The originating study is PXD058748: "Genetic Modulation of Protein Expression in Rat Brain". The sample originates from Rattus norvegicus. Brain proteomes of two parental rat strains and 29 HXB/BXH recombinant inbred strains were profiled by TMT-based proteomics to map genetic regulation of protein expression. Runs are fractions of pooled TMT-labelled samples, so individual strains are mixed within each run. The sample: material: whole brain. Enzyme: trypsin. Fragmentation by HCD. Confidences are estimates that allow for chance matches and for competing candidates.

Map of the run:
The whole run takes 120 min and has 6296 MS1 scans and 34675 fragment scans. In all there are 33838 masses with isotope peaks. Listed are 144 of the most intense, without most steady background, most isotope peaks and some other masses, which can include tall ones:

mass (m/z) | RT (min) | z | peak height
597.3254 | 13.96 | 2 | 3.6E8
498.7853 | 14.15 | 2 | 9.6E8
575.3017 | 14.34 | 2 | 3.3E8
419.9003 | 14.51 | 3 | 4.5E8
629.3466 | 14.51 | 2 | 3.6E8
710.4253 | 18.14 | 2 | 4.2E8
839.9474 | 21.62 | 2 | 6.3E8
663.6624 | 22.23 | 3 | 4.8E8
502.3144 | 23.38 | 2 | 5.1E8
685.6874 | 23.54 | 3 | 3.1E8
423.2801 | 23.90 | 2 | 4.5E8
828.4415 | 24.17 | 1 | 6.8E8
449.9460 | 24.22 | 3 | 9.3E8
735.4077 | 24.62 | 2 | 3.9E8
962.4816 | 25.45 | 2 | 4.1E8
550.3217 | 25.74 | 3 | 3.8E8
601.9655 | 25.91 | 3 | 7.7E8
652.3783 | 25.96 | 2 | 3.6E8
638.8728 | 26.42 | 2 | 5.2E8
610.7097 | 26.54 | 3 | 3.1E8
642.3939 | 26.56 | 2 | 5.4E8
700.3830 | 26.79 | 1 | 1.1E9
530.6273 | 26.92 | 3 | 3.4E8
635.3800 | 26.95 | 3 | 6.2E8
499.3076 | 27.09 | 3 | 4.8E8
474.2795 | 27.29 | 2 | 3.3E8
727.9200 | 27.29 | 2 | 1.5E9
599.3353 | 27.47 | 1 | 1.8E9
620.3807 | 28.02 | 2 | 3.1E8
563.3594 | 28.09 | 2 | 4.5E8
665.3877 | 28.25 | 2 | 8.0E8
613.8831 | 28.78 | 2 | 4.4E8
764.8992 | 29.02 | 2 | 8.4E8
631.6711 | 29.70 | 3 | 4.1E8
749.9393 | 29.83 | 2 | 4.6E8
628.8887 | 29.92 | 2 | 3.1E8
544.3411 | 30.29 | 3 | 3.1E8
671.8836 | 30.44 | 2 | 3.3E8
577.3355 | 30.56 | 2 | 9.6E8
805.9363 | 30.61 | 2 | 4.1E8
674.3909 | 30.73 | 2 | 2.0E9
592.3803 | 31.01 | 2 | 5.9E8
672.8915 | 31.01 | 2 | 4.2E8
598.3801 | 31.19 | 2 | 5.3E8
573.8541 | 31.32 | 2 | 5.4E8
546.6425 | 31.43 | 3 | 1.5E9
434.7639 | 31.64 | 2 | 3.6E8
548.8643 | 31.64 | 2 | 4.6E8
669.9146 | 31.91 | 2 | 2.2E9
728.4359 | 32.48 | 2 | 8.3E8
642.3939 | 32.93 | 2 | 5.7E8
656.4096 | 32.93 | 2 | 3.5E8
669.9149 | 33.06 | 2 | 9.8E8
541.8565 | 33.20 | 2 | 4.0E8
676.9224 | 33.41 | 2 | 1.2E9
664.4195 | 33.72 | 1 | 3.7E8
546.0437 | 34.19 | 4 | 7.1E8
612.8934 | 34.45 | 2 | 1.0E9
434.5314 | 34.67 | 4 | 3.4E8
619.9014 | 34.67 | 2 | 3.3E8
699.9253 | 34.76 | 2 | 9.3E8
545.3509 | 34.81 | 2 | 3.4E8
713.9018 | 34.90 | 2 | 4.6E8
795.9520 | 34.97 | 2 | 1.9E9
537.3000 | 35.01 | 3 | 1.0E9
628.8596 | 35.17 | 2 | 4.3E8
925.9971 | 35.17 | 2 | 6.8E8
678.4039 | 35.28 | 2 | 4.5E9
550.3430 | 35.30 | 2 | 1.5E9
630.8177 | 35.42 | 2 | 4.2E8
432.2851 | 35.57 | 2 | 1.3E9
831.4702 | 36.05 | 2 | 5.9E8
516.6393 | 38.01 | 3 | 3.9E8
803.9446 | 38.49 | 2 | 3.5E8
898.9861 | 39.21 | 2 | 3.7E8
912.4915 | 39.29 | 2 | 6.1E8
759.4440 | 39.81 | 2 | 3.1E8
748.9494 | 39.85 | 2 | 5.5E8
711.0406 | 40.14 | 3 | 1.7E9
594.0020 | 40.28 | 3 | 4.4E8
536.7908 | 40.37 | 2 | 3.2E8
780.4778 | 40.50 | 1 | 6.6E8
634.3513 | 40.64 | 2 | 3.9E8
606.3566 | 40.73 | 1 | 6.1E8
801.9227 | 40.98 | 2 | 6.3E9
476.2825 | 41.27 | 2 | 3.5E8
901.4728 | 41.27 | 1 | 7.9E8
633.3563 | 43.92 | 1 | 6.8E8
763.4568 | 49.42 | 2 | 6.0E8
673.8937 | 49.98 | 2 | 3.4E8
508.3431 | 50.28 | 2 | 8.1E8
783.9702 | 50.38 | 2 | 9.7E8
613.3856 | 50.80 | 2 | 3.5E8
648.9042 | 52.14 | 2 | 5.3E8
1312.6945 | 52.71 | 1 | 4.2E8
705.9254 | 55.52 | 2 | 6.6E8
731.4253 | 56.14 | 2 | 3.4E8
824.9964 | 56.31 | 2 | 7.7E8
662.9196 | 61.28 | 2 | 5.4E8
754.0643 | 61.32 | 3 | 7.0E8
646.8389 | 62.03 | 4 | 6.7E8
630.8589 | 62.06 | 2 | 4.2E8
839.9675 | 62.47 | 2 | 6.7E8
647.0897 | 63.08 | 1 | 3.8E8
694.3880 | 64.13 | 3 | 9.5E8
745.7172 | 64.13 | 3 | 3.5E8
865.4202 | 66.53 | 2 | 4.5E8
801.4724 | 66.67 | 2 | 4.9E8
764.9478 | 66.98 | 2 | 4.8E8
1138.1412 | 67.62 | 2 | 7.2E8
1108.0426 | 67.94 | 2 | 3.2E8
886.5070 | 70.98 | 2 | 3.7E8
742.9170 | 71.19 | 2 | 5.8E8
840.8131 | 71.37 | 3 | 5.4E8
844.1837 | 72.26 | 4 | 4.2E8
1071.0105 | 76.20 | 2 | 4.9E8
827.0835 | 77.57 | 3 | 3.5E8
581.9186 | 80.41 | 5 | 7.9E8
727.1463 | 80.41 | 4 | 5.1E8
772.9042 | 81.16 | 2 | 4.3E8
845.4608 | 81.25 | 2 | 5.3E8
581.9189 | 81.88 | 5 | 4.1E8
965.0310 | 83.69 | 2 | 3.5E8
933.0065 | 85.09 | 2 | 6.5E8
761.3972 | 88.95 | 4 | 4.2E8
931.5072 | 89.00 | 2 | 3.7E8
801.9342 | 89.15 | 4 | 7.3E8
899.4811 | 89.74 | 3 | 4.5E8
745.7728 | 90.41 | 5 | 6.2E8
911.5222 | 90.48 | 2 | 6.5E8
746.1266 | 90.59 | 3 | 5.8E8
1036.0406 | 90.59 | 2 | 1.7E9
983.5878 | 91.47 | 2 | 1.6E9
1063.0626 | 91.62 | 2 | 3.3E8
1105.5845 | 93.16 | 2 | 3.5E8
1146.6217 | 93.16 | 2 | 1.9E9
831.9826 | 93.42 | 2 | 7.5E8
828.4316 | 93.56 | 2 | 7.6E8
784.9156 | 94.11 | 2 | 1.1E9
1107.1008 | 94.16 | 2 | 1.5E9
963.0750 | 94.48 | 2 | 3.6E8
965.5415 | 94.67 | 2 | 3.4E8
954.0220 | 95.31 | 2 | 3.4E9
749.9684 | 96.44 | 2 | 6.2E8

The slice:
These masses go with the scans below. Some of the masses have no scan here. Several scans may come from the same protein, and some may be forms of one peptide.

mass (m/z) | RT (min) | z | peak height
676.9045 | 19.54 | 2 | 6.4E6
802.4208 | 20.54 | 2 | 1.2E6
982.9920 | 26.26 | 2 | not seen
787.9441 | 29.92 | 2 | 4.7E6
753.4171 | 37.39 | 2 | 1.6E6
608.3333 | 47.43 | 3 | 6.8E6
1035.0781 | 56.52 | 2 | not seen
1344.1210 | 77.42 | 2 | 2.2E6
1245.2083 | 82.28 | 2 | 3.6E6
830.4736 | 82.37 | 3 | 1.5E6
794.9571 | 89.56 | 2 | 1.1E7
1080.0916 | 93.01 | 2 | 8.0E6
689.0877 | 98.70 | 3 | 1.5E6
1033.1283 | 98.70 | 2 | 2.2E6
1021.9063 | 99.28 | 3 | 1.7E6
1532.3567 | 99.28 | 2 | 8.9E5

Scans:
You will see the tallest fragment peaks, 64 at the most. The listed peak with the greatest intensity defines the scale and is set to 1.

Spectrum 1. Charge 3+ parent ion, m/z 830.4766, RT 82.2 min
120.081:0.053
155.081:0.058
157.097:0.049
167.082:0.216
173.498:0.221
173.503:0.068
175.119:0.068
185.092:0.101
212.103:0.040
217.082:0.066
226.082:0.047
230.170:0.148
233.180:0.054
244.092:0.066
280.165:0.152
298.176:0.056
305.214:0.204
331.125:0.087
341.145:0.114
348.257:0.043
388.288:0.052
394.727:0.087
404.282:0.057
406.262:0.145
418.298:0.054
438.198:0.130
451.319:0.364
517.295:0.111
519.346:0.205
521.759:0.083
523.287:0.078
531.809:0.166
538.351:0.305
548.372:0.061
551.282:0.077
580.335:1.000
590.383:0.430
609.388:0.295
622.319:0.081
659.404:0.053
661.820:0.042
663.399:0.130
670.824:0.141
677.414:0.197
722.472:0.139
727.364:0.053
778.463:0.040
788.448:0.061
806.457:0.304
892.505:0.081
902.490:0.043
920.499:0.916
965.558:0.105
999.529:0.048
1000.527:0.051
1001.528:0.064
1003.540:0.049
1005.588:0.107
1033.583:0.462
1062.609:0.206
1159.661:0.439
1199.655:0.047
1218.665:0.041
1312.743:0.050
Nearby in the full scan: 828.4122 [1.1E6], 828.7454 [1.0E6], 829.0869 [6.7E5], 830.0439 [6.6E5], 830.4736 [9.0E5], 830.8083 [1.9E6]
Peak identities: 451.319 [y1 +K[+304.2071]] | 538.351 [y2 +S] | 609.388 [y3 +A] | 722.472 [y4 +L] | 965.558 [y7 +GGE] | 1062.609 [y8 +P] | 531.809 [y8^2] | 1159.661 [y9 +P] | 580.335 [y9^2] | 406.262 [b1 +[+304.2071]-T] | 519.346 [b2 +L] | 590.383 [b3 +A] | 677.414 [b4 +S] | 806.457 [b5 +E] | 920.499 [b6 +N] | 1033.583 [b7 +I] | 659.404 [b4-H2O] | 788.448 [b5-H2O] | 902.490 [b6-H2O] | 1199.655 [b9-H2O] | 1312.743 [b10-H2O] | 778.463 [a5] | 892.505 [a6] | 1005.588 [a7] | 155.081 [PG internal] | 157.097 [PS-CO internal] | 167.082 [PS-H2O internal] | 185.092 [PS internal] | 212.103 [PGG internal] | 217.082 [SE internal] | 226.082 [EN-H2O internal] | 244.092 [EN internal] | 280.165 [IPS-H2O internal] | 298.176 [IPS internal] | 331.125 [SEN internal] | 341.145 [PGGE internal] | 438.198 [PPGGE internal] | 551.282 [PPGGEL internal] | 305.214 [tag ion]
Ranking:
  [+304.2071]-TLASENIPSLPPGGELASK[+304.2071]	99%
Protein: Protein phosphatase 1A (Ppm1a, P20650)

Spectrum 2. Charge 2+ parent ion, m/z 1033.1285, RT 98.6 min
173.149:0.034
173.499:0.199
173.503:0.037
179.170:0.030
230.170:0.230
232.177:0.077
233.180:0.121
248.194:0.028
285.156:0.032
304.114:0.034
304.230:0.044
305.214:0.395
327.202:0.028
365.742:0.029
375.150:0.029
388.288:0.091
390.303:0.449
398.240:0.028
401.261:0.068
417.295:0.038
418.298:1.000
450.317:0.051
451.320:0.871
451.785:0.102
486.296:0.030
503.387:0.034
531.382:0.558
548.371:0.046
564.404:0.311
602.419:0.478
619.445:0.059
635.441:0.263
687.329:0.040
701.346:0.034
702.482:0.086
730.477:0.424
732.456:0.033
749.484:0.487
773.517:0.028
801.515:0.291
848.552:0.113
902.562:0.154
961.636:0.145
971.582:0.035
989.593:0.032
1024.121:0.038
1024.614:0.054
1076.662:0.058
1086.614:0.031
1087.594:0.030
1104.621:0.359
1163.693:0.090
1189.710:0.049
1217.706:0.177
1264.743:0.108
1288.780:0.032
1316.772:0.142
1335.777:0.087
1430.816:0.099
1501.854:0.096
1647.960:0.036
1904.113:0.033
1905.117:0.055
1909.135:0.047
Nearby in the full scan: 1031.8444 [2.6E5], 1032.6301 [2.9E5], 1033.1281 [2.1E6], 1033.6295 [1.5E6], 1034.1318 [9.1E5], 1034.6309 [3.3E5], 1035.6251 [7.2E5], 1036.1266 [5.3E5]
Peak identities: 451.320 [y1 +K[+304.2071]] | 564.404 [y2 +I] | 635.441 [y3 +A] | 749.484 [y4 +N] | 848.552 [y5 +V] | 961.636 [y6 +L] | 1076.662 [y7 +D] | 1163.693 [y8 +S] | 1264.743 [y9 +T] | 1335.777 [y10 +A] | 1647.960 [y13 +LAQ] | 418.298 [b1 +[+304.2071]-I] | 531.382 [b2 +L] | 602.419 [b3 +A] | 730.477 [b4 +Q] | 801.515 [b5 +A] | 902.562 [b6 +T] | 989.593 [b7 +S] | 1104.621 [b8 +D] | 1217.706 [b9 +L] | 1316.772 [b10 +V] | 1430.816 [b11 +N] | 1501.854 [b12 +A] | 732.456 [y4-NH3] | 971.582 [b7-H2O] | 1086.614 [b8-H2O] | 1087.594 [b8-NH3] | 390.303 [a1] | 503.387 [a2] | 702.482 [a4] | 773.517 [a5] | 1189.710 [a9] | 1288.780 [a10] | 1024.121 [prec-H2O^2] | 1024.614 [prec-NH3^2] | 285.156 [VNA internal] | 304.114 [TSD internal] | 327.202 [LVN internal] | 375.150 [ATSD internal] | 398.240 [LVNA internal] | 305.214 [tag ion]
Ranking:
  [+304.2071]-ILAQATSDLVNAIK[+304.2071]	99%
Protein: Talin 1 (Tln1, G3V852)

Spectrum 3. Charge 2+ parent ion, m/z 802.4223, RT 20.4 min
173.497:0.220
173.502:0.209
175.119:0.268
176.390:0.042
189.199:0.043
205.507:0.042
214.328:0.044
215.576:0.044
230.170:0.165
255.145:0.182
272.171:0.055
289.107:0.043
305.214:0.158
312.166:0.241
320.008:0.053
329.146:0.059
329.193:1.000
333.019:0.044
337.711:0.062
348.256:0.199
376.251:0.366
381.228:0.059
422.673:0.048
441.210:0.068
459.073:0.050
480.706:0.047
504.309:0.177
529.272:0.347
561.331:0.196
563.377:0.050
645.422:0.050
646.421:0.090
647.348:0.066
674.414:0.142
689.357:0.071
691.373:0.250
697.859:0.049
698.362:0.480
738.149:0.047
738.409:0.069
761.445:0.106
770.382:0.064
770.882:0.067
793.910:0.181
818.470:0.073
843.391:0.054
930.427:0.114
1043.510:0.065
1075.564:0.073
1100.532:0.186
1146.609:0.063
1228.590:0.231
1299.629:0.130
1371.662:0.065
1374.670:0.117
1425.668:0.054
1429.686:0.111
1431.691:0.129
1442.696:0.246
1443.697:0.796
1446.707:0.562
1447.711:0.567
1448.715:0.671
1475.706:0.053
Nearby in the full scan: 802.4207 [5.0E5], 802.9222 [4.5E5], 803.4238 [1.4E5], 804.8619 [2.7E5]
Peak identities: 175.119 [y1 +R] | 272.171 [y2 +P] | 329.193 [y3 +G] | 529.272 [y5 +AE] | 843.391 [y8 +GQE] | 930.427 [y9 +S] | 1043.510 [y10 +L] | 1100.532 [y11 +G] | 1228.590 [y12 +Q] | 376.251 [b1 +[+304.2071]-A] | 504.309 [b2 +Q] | 561.331 [b3 +G] | 674.414 [b4 +L] | 761.445 [b5 +S] | 818.470 [b6 +G] | 1075.564 [b8 +QE] | 1146.609 [b9 +A] | 255.145 [y2-NH3] | 312.166 [y3-NH3] | 441.210 [y4-NH3] | 348.256 [a1] | 646.421 [a4] | 793.910 [prec-NH3^2] | 329.146 [QEA internal] | 305.214 [tag ion]
Ranking:
  [+304.2071]-AQGLSGQEAEGPR	99%
Protein: Protein bassoon (Bsn, O88778)

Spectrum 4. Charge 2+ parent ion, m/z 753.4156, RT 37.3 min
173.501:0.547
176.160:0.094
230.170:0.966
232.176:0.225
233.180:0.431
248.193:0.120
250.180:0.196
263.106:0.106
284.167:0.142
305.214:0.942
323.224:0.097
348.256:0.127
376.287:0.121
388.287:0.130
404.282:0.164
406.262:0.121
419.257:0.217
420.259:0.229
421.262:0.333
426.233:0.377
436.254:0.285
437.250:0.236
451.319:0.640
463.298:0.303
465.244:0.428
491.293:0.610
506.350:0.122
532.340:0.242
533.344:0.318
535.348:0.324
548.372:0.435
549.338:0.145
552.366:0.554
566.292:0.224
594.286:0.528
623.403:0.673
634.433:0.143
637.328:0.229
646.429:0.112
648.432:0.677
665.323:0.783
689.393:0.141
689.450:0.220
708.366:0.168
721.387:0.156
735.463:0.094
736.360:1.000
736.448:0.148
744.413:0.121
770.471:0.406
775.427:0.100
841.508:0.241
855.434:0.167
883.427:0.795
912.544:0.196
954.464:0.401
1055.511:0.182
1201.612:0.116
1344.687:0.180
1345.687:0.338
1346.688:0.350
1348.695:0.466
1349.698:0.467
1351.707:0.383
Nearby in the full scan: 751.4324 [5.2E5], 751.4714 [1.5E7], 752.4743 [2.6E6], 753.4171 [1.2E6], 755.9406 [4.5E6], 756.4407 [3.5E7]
Peak identities: 451.319 [y1 +K[+304.2071]] | 552.366 [y2 +T] | 623.403 [y3 +A] | 770.471 [y4 +F] | 841.508 [y5 +A] | 421.262 [y5^2] | 912.544 [y6 +A] | 465.244 [b1 +[+304.2071]-C[+57.0215]] | 594.286 [b2 +E] | 665.323 [b3 +A] | 736.360 [b4 +A] | 883.427 [b5 +F] | 954.464 [b6 +A] | 1055.511 [b7 +T] | 437.250 [a1] | 566.292 [a2] | 637.328 [a3] | 708.366 [a4] | 855.434 [a5] | 744.413 [prec-H2O^2] | 305.214 [tag ion]
Ranking:
  [+304.2071]-C[+57.0215]EAAFATK[+304.2071]	99%
Protein: MYC associated zinc finger protein (Maz, A0A8I5YBK6)

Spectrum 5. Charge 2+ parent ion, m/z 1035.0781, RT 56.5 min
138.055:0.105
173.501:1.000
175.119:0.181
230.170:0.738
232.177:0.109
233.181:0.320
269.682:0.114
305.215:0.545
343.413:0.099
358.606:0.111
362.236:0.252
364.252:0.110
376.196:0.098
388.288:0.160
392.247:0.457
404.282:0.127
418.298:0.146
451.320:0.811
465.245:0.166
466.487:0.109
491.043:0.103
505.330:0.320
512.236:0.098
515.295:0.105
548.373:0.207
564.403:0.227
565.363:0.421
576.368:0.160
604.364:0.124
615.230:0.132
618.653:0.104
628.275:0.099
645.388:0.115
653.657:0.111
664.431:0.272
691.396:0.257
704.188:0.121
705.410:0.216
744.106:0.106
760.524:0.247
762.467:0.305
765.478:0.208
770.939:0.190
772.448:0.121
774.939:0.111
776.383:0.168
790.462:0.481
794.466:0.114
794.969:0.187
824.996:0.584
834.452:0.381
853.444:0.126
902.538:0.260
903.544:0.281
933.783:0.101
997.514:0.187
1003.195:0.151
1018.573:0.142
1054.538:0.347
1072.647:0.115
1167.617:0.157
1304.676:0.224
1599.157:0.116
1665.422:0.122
Peak identities: 451.320 [y1 +K[+304.2071]] | 565.363 [y2 +N] | 664.431 [y3 +V] | 765.478 [y4 +T] | 902.538 [y5 +H] | 1072.647 [y7 +GL] | 392.247 [b1 +[+304.2071]-S] | 505.330 [b2 +L] | 576.368 [b3 +A] | 705.410 [b4 +E] | 834.452 [b5 +E] | 997.514 [b6 +Y] | 1054.538 [b7 +G] | 1167.617 [b8 +L] | 1304.676 [b9 +H] | 364.252 [a1] | 548.373 [a3] | 305.215 [tag ion] | 903.544 [y5 M+1]
Ranking:
  [+304.2071]-SLAEEYGLHTVNK[+304.2071]	99%
Protein: NEDD8-activating enzyme E1 regulatory subunit (Nae1, A1L122)

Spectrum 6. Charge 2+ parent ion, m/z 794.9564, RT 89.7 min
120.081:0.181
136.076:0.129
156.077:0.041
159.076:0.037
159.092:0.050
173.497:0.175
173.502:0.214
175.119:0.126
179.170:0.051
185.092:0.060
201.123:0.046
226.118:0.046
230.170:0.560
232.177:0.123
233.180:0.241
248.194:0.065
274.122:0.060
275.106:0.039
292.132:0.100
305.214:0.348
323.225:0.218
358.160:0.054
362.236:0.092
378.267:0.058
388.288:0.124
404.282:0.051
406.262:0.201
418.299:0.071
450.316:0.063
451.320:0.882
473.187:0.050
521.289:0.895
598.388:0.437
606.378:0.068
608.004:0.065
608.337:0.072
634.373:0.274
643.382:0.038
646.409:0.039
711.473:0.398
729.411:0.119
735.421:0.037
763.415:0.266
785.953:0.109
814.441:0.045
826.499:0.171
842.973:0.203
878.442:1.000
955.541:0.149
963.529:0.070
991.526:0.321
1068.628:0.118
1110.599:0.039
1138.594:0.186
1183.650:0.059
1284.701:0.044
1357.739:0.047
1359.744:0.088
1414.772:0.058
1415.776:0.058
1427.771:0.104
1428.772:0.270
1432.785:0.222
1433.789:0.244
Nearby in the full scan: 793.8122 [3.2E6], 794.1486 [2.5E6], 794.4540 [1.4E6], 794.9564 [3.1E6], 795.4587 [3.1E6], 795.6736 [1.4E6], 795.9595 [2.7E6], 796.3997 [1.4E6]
Peak identities: 451.320 [y1 +K[+304.2071]] | 598.388 [y2 +F] | 711.473 [y3 +L] | 826.499 [y4 +D] | 955.541 [y5 +E] | 1068.628 [y6 +I] | 1183.650 [y7 +D] | 406.262 [b1 +[+304.2071]-T] | 521.289 [b2 +D] | 634.373 [b3 +I] | 763.415 [b4 +E] | 878.442 [b5 +D] | 991.526 [b6 +L] | 1138.594 [b7 +F] | 378.267 [a1] | 606.378 [a3] | 735.421 [a4] | 963.529 [a6] | 1110.599 [a7] | 785.953 [prec-H2O^2] | 358.160 [DIE internal] | 473.187 [DIED internal] | 120.081 [Imm-F] | 305.214 [tag ion]
Ranking:
  [+304.2071]-TDIEDLFK[+304.2071]	99%
Protein: 1-phosphatidylinositol 4,5-bisphosphate phosphodiesterase beta-4 (Plcb4, Q9QW07)

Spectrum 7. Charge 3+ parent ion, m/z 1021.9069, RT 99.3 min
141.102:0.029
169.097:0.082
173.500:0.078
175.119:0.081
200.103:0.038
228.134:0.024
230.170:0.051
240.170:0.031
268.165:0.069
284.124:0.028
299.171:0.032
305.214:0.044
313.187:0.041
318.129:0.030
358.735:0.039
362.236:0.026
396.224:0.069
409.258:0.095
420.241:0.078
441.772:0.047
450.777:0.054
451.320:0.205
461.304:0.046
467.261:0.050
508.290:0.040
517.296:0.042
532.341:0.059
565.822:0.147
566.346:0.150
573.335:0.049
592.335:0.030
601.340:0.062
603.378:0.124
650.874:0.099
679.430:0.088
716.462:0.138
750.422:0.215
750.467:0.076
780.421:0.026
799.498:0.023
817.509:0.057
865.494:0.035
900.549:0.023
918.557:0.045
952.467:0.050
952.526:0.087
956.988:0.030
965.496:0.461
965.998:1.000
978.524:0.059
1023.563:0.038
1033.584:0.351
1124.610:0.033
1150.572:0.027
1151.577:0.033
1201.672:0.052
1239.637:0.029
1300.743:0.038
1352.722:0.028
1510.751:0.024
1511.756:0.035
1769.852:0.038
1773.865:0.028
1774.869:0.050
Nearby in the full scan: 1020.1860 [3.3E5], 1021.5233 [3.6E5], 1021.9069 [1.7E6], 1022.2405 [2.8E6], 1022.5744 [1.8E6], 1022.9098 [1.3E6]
Peak identities: 451.320 [y1 +K[+304.2071]] | 566.346 [y2 +D] | 679.430 [y3 +L] | 750.467 [y4 +A] | 865.494 [y5 +D] | 952.526 [y6 +S] | 1023.563 [y7 +A] | 1124.610 [y8 +T] | 1239.637 [y9 +D] | 1352.722 [y10 +L] | 362.236 [b1 +[+304.2071]-G] | 461.304 [b2 +V] | 532.341 [b3 +A] | 603.378 [b4 +A] | 716.462 [b5 +L] | 817.509 [b6 +T] | 918.557 [b7 +T] | 1033.584 [b8 +D] | 1201.672 [b10 +PA] | 1300.743 [b11 +V] | 799.498 [b6-H2O] | 900.549 [b7-H2O] | 268.165 [PAV internal] | 284.124 [DPA internal] | 299.171 [AVQ internal] | 313.187 [QAI internal] | 318.129 [TTD internal] | 396.224 [PAVQ internal] | 467.261 [PAVQA internal] | 305.214 [tag ion]
Ranking:
  [+304.2071]-GVAALTTDPAVQAIVLDTASDALDK[+304.2071]	99%
Protein: Talin 1 (Tln1, G3V852)

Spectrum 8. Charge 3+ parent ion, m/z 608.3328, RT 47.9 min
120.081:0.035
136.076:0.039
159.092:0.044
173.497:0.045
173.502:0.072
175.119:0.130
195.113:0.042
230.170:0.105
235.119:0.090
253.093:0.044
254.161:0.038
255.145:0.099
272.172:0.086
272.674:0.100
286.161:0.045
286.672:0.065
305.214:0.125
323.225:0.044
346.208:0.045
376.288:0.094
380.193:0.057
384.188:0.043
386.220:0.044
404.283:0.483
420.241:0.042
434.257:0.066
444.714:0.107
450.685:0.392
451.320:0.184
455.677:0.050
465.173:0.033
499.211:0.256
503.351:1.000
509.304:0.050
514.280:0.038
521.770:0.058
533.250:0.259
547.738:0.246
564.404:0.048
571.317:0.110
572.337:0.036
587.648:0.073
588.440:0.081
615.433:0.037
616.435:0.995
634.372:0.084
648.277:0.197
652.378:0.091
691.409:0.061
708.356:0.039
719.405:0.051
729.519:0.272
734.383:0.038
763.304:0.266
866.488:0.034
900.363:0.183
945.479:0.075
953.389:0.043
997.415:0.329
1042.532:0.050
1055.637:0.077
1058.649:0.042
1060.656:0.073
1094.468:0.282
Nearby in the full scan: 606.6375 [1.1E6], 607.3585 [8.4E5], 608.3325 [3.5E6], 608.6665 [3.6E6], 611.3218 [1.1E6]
Peak identities: 175.119 [y1 +R] | 272.172 [y2 +P] | 533.250 [y4 +C[+57.0215]T] | 648.277 [y5 +D] | 763.304 [y6 +D] | 900.363 [y7 +H] | 450.685 [y7^2] | 997.415 [y8 +P] | 499.211 [y8^2] | 1094.468 [y9 +P] | 547.738 [y9^2] | 404.283 [b1 +[+304.2071]-V] | 503.351 [b2 +V] | 616.435 [b3 +I] | 729.519 [b4 +I] | 254.161 [y2-H2O] | 255.145 [y2-NH3] | 376.288 [a1] | 588.440 [a3] | 195.113 [PP internal] | 235.119 [PH internal] | 253.093 [HD internal] | 465.173 [PHDD internal] | 305.214 [tag ion]
Ranking:
  [+304.2071]-VVIIPPHDDC[+57.0215]TPR	99%
Protein: Signal-induced proliferation-associated 1-like protein 1 (Sipa1l1, O35412)

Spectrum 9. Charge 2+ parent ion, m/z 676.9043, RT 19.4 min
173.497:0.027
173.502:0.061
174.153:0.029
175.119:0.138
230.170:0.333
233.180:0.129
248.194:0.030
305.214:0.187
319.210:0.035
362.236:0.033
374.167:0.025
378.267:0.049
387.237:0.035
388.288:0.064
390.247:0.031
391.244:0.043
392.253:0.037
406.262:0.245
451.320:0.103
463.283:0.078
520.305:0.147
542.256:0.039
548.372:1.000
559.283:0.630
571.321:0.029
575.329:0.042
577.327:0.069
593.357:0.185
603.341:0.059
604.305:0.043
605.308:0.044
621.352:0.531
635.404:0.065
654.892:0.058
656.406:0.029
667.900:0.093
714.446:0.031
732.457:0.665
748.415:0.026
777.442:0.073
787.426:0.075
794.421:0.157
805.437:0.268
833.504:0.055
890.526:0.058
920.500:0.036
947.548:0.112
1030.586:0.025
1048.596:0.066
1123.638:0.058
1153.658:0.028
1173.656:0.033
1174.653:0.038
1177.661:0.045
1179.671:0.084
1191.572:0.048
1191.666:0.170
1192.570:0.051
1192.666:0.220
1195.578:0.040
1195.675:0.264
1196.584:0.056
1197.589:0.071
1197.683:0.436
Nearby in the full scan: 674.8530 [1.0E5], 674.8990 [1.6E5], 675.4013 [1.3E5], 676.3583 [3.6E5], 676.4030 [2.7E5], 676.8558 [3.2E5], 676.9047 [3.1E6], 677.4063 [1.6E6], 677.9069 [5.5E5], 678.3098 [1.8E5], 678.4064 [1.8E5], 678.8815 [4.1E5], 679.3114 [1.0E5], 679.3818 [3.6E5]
Peak identities: 451.320 [y1 +K[+304.2071]] | 548.372 [y2 +P] | 635.404 [y3 +S] | 732.457 [y4 +P] | 833.504 [y5 +T] | 890.526 [y6 +G] | 947.548 [y7 +G] | 406.262 [b1 +[+304.2071]-T] | 463.283 [b2 +G] | 520.305 [b3 +G] | 621.352 [b4 +T] | 805.437 [b6 +PS] | 714.446 [y4-H2O] | 603.341 [b4-H2O] | 787.426 [b6-H2O] | 378.267 [a1] | 593.357 [a4] | 777.442 [a6] | 667.900 [prec-H2O^2] | 305.214 [tag ion]
Ranking:
  [+304.2071]-TGGTPSPK[+304.2071]	99%
Protein: Protein bassoon (Bsn, O88778)

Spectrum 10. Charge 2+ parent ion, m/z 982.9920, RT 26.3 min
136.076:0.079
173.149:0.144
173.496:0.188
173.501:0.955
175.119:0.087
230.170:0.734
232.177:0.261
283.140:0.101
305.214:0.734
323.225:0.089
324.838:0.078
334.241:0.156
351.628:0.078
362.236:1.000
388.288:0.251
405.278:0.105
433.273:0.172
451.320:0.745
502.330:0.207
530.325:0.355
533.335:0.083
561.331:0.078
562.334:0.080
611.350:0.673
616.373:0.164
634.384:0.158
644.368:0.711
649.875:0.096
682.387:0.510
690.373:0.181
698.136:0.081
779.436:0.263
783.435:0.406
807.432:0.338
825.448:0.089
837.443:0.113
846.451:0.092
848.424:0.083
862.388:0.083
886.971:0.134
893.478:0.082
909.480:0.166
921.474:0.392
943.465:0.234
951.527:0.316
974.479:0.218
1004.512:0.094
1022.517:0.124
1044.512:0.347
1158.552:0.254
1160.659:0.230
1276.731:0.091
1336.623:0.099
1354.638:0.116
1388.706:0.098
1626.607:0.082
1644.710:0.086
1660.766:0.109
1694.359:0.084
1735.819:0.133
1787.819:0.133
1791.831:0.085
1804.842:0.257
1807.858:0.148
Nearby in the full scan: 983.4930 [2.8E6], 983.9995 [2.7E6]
Peak identities: 451.320 [y1 +K[+304.2071]] | 611.350 [y2 +C[+57.0215]] | 682.387 [y3 +A] | 783.435 [y4 +T] | 943.465 [y5 +C[+57.0215]] | 1044.512 [y6 +T] | 1158.552 [y7 +N] | 362.236 [b1 +[+304.2071]-G] | 530.325 [b3 +PA] | 644.368 [b4 +N] | 807.432 [b5 +Y] | 921.474 [b6 +N] | 1022.517 [b7 +T] | 1354.638 [b10 +C[+57.0215]TA] | 1004.512 [b7-H2O] | 1336.623 [b10-H2O] | 334.241 [a1] | 502.330 [a3] | 616.373 [a4] | 779.436 [a5] | 893.478 [a6] | 974.479 [prec-NH3^2] | 283.140 [PAN internal] | 136.076 [Imm-Y] | 305.214 [tag ion]
Ranking:
  [+304.2071]-GPANYNTC[+57.0215]TAC[+57.0215]K[+304.2071]	99%
Protein: Protein bassoon (Bsn, O88778)

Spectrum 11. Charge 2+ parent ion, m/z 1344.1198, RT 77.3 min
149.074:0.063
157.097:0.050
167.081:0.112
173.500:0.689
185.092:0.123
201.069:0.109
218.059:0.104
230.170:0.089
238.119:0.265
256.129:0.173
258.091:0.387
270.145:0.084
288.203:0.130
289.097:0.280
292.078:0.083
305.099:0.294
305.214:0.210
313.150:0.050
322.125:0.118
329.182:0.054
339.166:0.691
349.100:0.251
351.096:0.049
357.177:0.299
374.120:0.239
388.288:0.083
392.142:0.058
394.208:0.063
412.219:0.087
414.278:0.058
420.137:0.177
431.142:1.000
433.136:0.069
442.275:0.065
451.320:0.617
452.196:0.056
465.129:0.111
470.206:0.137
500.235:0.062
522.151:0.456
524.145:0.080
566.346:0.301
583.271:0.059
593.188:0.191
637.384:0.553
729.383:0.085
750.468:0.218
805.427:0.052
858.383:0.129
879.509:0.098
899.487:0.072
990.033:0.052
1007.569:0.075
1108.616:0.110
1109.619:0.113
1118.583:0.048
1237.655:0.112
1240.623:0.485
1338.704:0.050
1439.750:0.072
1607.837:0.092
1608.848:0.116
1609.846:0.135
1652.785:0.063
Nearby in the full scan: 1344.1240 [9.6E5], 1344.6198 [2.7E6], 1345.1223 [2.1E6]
Peak identities: 451.320 [y1 +K[+304.2071]] | 566.346 [y2 +D] | 637.384 [y3 +A] | 750.468 [y4 +I] | 879.509 [y5 +E] | 1007.569 [y6 +Q] | 1108.616 [y7 +T] | 1237.655 [y8 +E] | 1338.704 [y9 +T] | 1439.750 [y10 +T] | 1607.837 [y12 +PA] | 305.099 [b2 +[+42.0106]-MM] | 465.129 [b3 +C[+57.0215]] | 522.151 [b4 +G] | 593.188 [b5 +A] | 238.119 [APS-H2O internal] | 256.129 [APS internal] | 270.145 [PAT internal] | 289.097 [C[+57.0215]GA internal] | 313.150 [GAPS internal] | 349.100 [MC[+57.0215]G internal] | 357.177 [PSAT internal] | 420.137 [MC[+57.0215]GA internal] | 500.235 [PATTE internal] | 305.214 [tag ion] | 1109.619 [y7 M+1] | 1608.848 [y12 M+1] | 1609.846 [y12 M+2]
Ranking:
  [+42.0106]-MMC[+57.0215]GAPSATMPATTETQEIADK[+304.2071]	99%
Protein: Cystatin-B (Cstb, P01041)

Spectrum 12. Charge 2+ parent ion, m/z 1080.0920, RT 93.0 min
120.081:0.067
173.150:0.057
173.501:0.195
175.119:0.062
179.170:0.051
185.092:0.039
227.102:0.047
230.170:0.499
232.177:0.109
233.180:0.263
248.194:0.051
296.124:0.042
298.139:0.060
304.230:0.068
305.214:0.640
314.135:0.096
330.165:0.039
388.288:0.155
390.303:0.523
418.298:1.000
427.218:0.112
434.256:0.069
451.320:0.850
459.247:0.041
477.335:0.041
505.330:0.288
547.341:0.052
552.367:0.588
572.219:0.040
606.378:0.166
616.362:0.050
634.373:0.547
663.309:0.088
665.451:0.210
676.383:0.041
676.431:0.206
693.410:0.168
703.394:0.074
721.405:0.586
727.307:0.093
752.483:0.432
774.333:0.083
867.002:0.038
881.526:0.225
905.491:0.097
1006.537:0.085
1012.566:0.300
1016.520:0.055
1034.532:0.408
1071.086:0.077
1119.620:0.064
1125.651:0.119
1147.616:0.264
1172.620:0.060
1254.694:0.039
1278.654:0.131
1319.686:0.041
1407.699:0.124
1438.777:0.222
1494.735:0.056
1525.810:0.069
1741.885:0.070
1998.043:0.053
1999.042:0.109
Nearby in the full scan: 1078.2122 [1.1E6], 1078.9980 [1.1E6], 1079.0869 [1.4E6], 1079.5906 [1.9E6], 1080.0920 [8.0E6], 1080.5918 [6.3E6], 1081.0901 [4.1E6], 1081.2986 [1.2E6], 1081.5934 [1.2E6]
Peak identities: 451.320 [y1 +K[+304.2071]] | 552.367 [y2 +T] | 665.451 [y3 +L] | 752.483 [y4 +S] | 881.526 [y5 +E] | 1012.566 [y6 +M] | 1125.651 [y7 +I] | 1254.694 [y8 +E] | 1438.777 [y10 +PS] | 1525.810 [y11 +S] | 1741.885 [y13 +SE] | 418.298 [b1 +[+304.2071]-I] | 505.330 [b2 +S] | 634.373 [b3 +E] | 721.405 [b4 +S] | 905.491 [b6 +PS] | 1034.532 [b7 +E] | 1147.616 [b8 +I] | 1278.654 [b9 +M] | 1407.699 [b10 +E] | 1494.735 [b11 +S] | 616.362 [b3-H2O] | 703.394 [b4-H2O] | 1016.520 [b7-H2O] | 390.303 [a1] | 477.335 [a2] | 606.378 [a3] | 693.410 [a4] | 1006.537 [a7] | 1119.620 [a8] | 1071.086 [prec-H2O^2] | 185.092 [SP internal] | 296.124 [ESP-H2O internal] | 314.135 [ESP internal] | 330.165 [SEI internal] | 427.218 [PSEI internal] | 305.214 [tag ion]
Ranking:
  [+304.2071]-ISESPSEIMESLTK[+304.2071]	99%
Protein: E3 ubiquitin-protein ligase HUWE1 (Huwe1, P51593)

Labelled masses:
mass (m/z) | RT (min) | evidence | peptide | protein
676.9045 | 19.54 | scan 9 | [+304.2071]-TGGTPSPK[+304.2071] | Bsn
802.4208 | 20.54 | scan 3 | [+304.2071]-AQGLSGQEAEGPR | Bsn
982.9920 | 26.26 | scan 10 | [+304.2071]-GPANYNTC[+57.0215]TAC[+57.0215]K[+304.2071] | Bsn
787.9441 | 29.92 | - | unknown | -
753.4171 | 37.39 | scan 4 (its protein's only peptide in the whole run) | [+304.2071]-C[+57.0215]EAAFATK[+304.2071] | Maz (rests on one peptide)
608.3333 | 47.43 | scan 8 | [+304.2071]-VVIIPPHDDC[+57.0215]TPR | Sipa1l1
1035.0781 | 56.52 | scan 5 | [+304.2071]-SLAEEYGLHTVNK[+304.2071] | Nae1
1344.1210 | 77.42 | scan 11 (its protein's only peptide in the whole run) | [+42.0106]-MMC[+57.0215]GAPSATMPATTETQEIADK[+304.2071] | Cstb (rests on one peptide)
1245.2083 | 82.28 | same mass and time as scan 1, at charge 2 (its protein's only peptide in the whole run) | [+304.2071]-TLASENIPSLPPGGELASK[+304.2071] | Ppm1a (rests on one peptide)
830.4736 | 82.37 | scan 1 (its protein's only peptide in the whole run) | [+304.2071]-TLASENIPSLPPGGELASK[+304.2071] | Ppm1a (rests on one peptide)
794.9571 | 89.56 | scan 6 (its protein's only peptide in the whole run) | [+304.2071]-TDIEDLFK[+304.2071] | Plcb4 (rests on one peptide)
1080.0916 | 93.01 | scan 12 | [+304.2071]-ISESPSEIMESLTK[+304.2071] | Huwe1
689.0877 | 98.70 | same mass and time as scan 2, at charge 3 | [+304.2071]-ILAQATSDLVNAIK[+304.2071] | Tln1
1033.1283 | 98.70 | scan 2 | [+304.2071]-ILAQATSDLVNAIK[+304.2071] | Tln1
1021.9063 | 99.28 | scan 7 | [+304.2071]-GVAALTTDPAVQAIVLDTASDALDK[+304.2071] | Tln1
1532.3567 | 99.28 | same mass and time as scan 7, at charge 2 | [+304.2071]-GVAALTTDPAVQAIVLDTASDALDK[+304.2071] | Tln1

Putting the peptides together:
- Scans 2 and 7: 2 peptides of Talin 1 (Tln1, G3V852). These scans cover residues 877-890 and 1186-1210 of its 2590 residues.
- Scans 3, 9 and 10: 3 peptides of Protein bassoon (Bsn, O88778). These scans cover residues 111-123, 429-436 and 475-486 of its 3938 residues.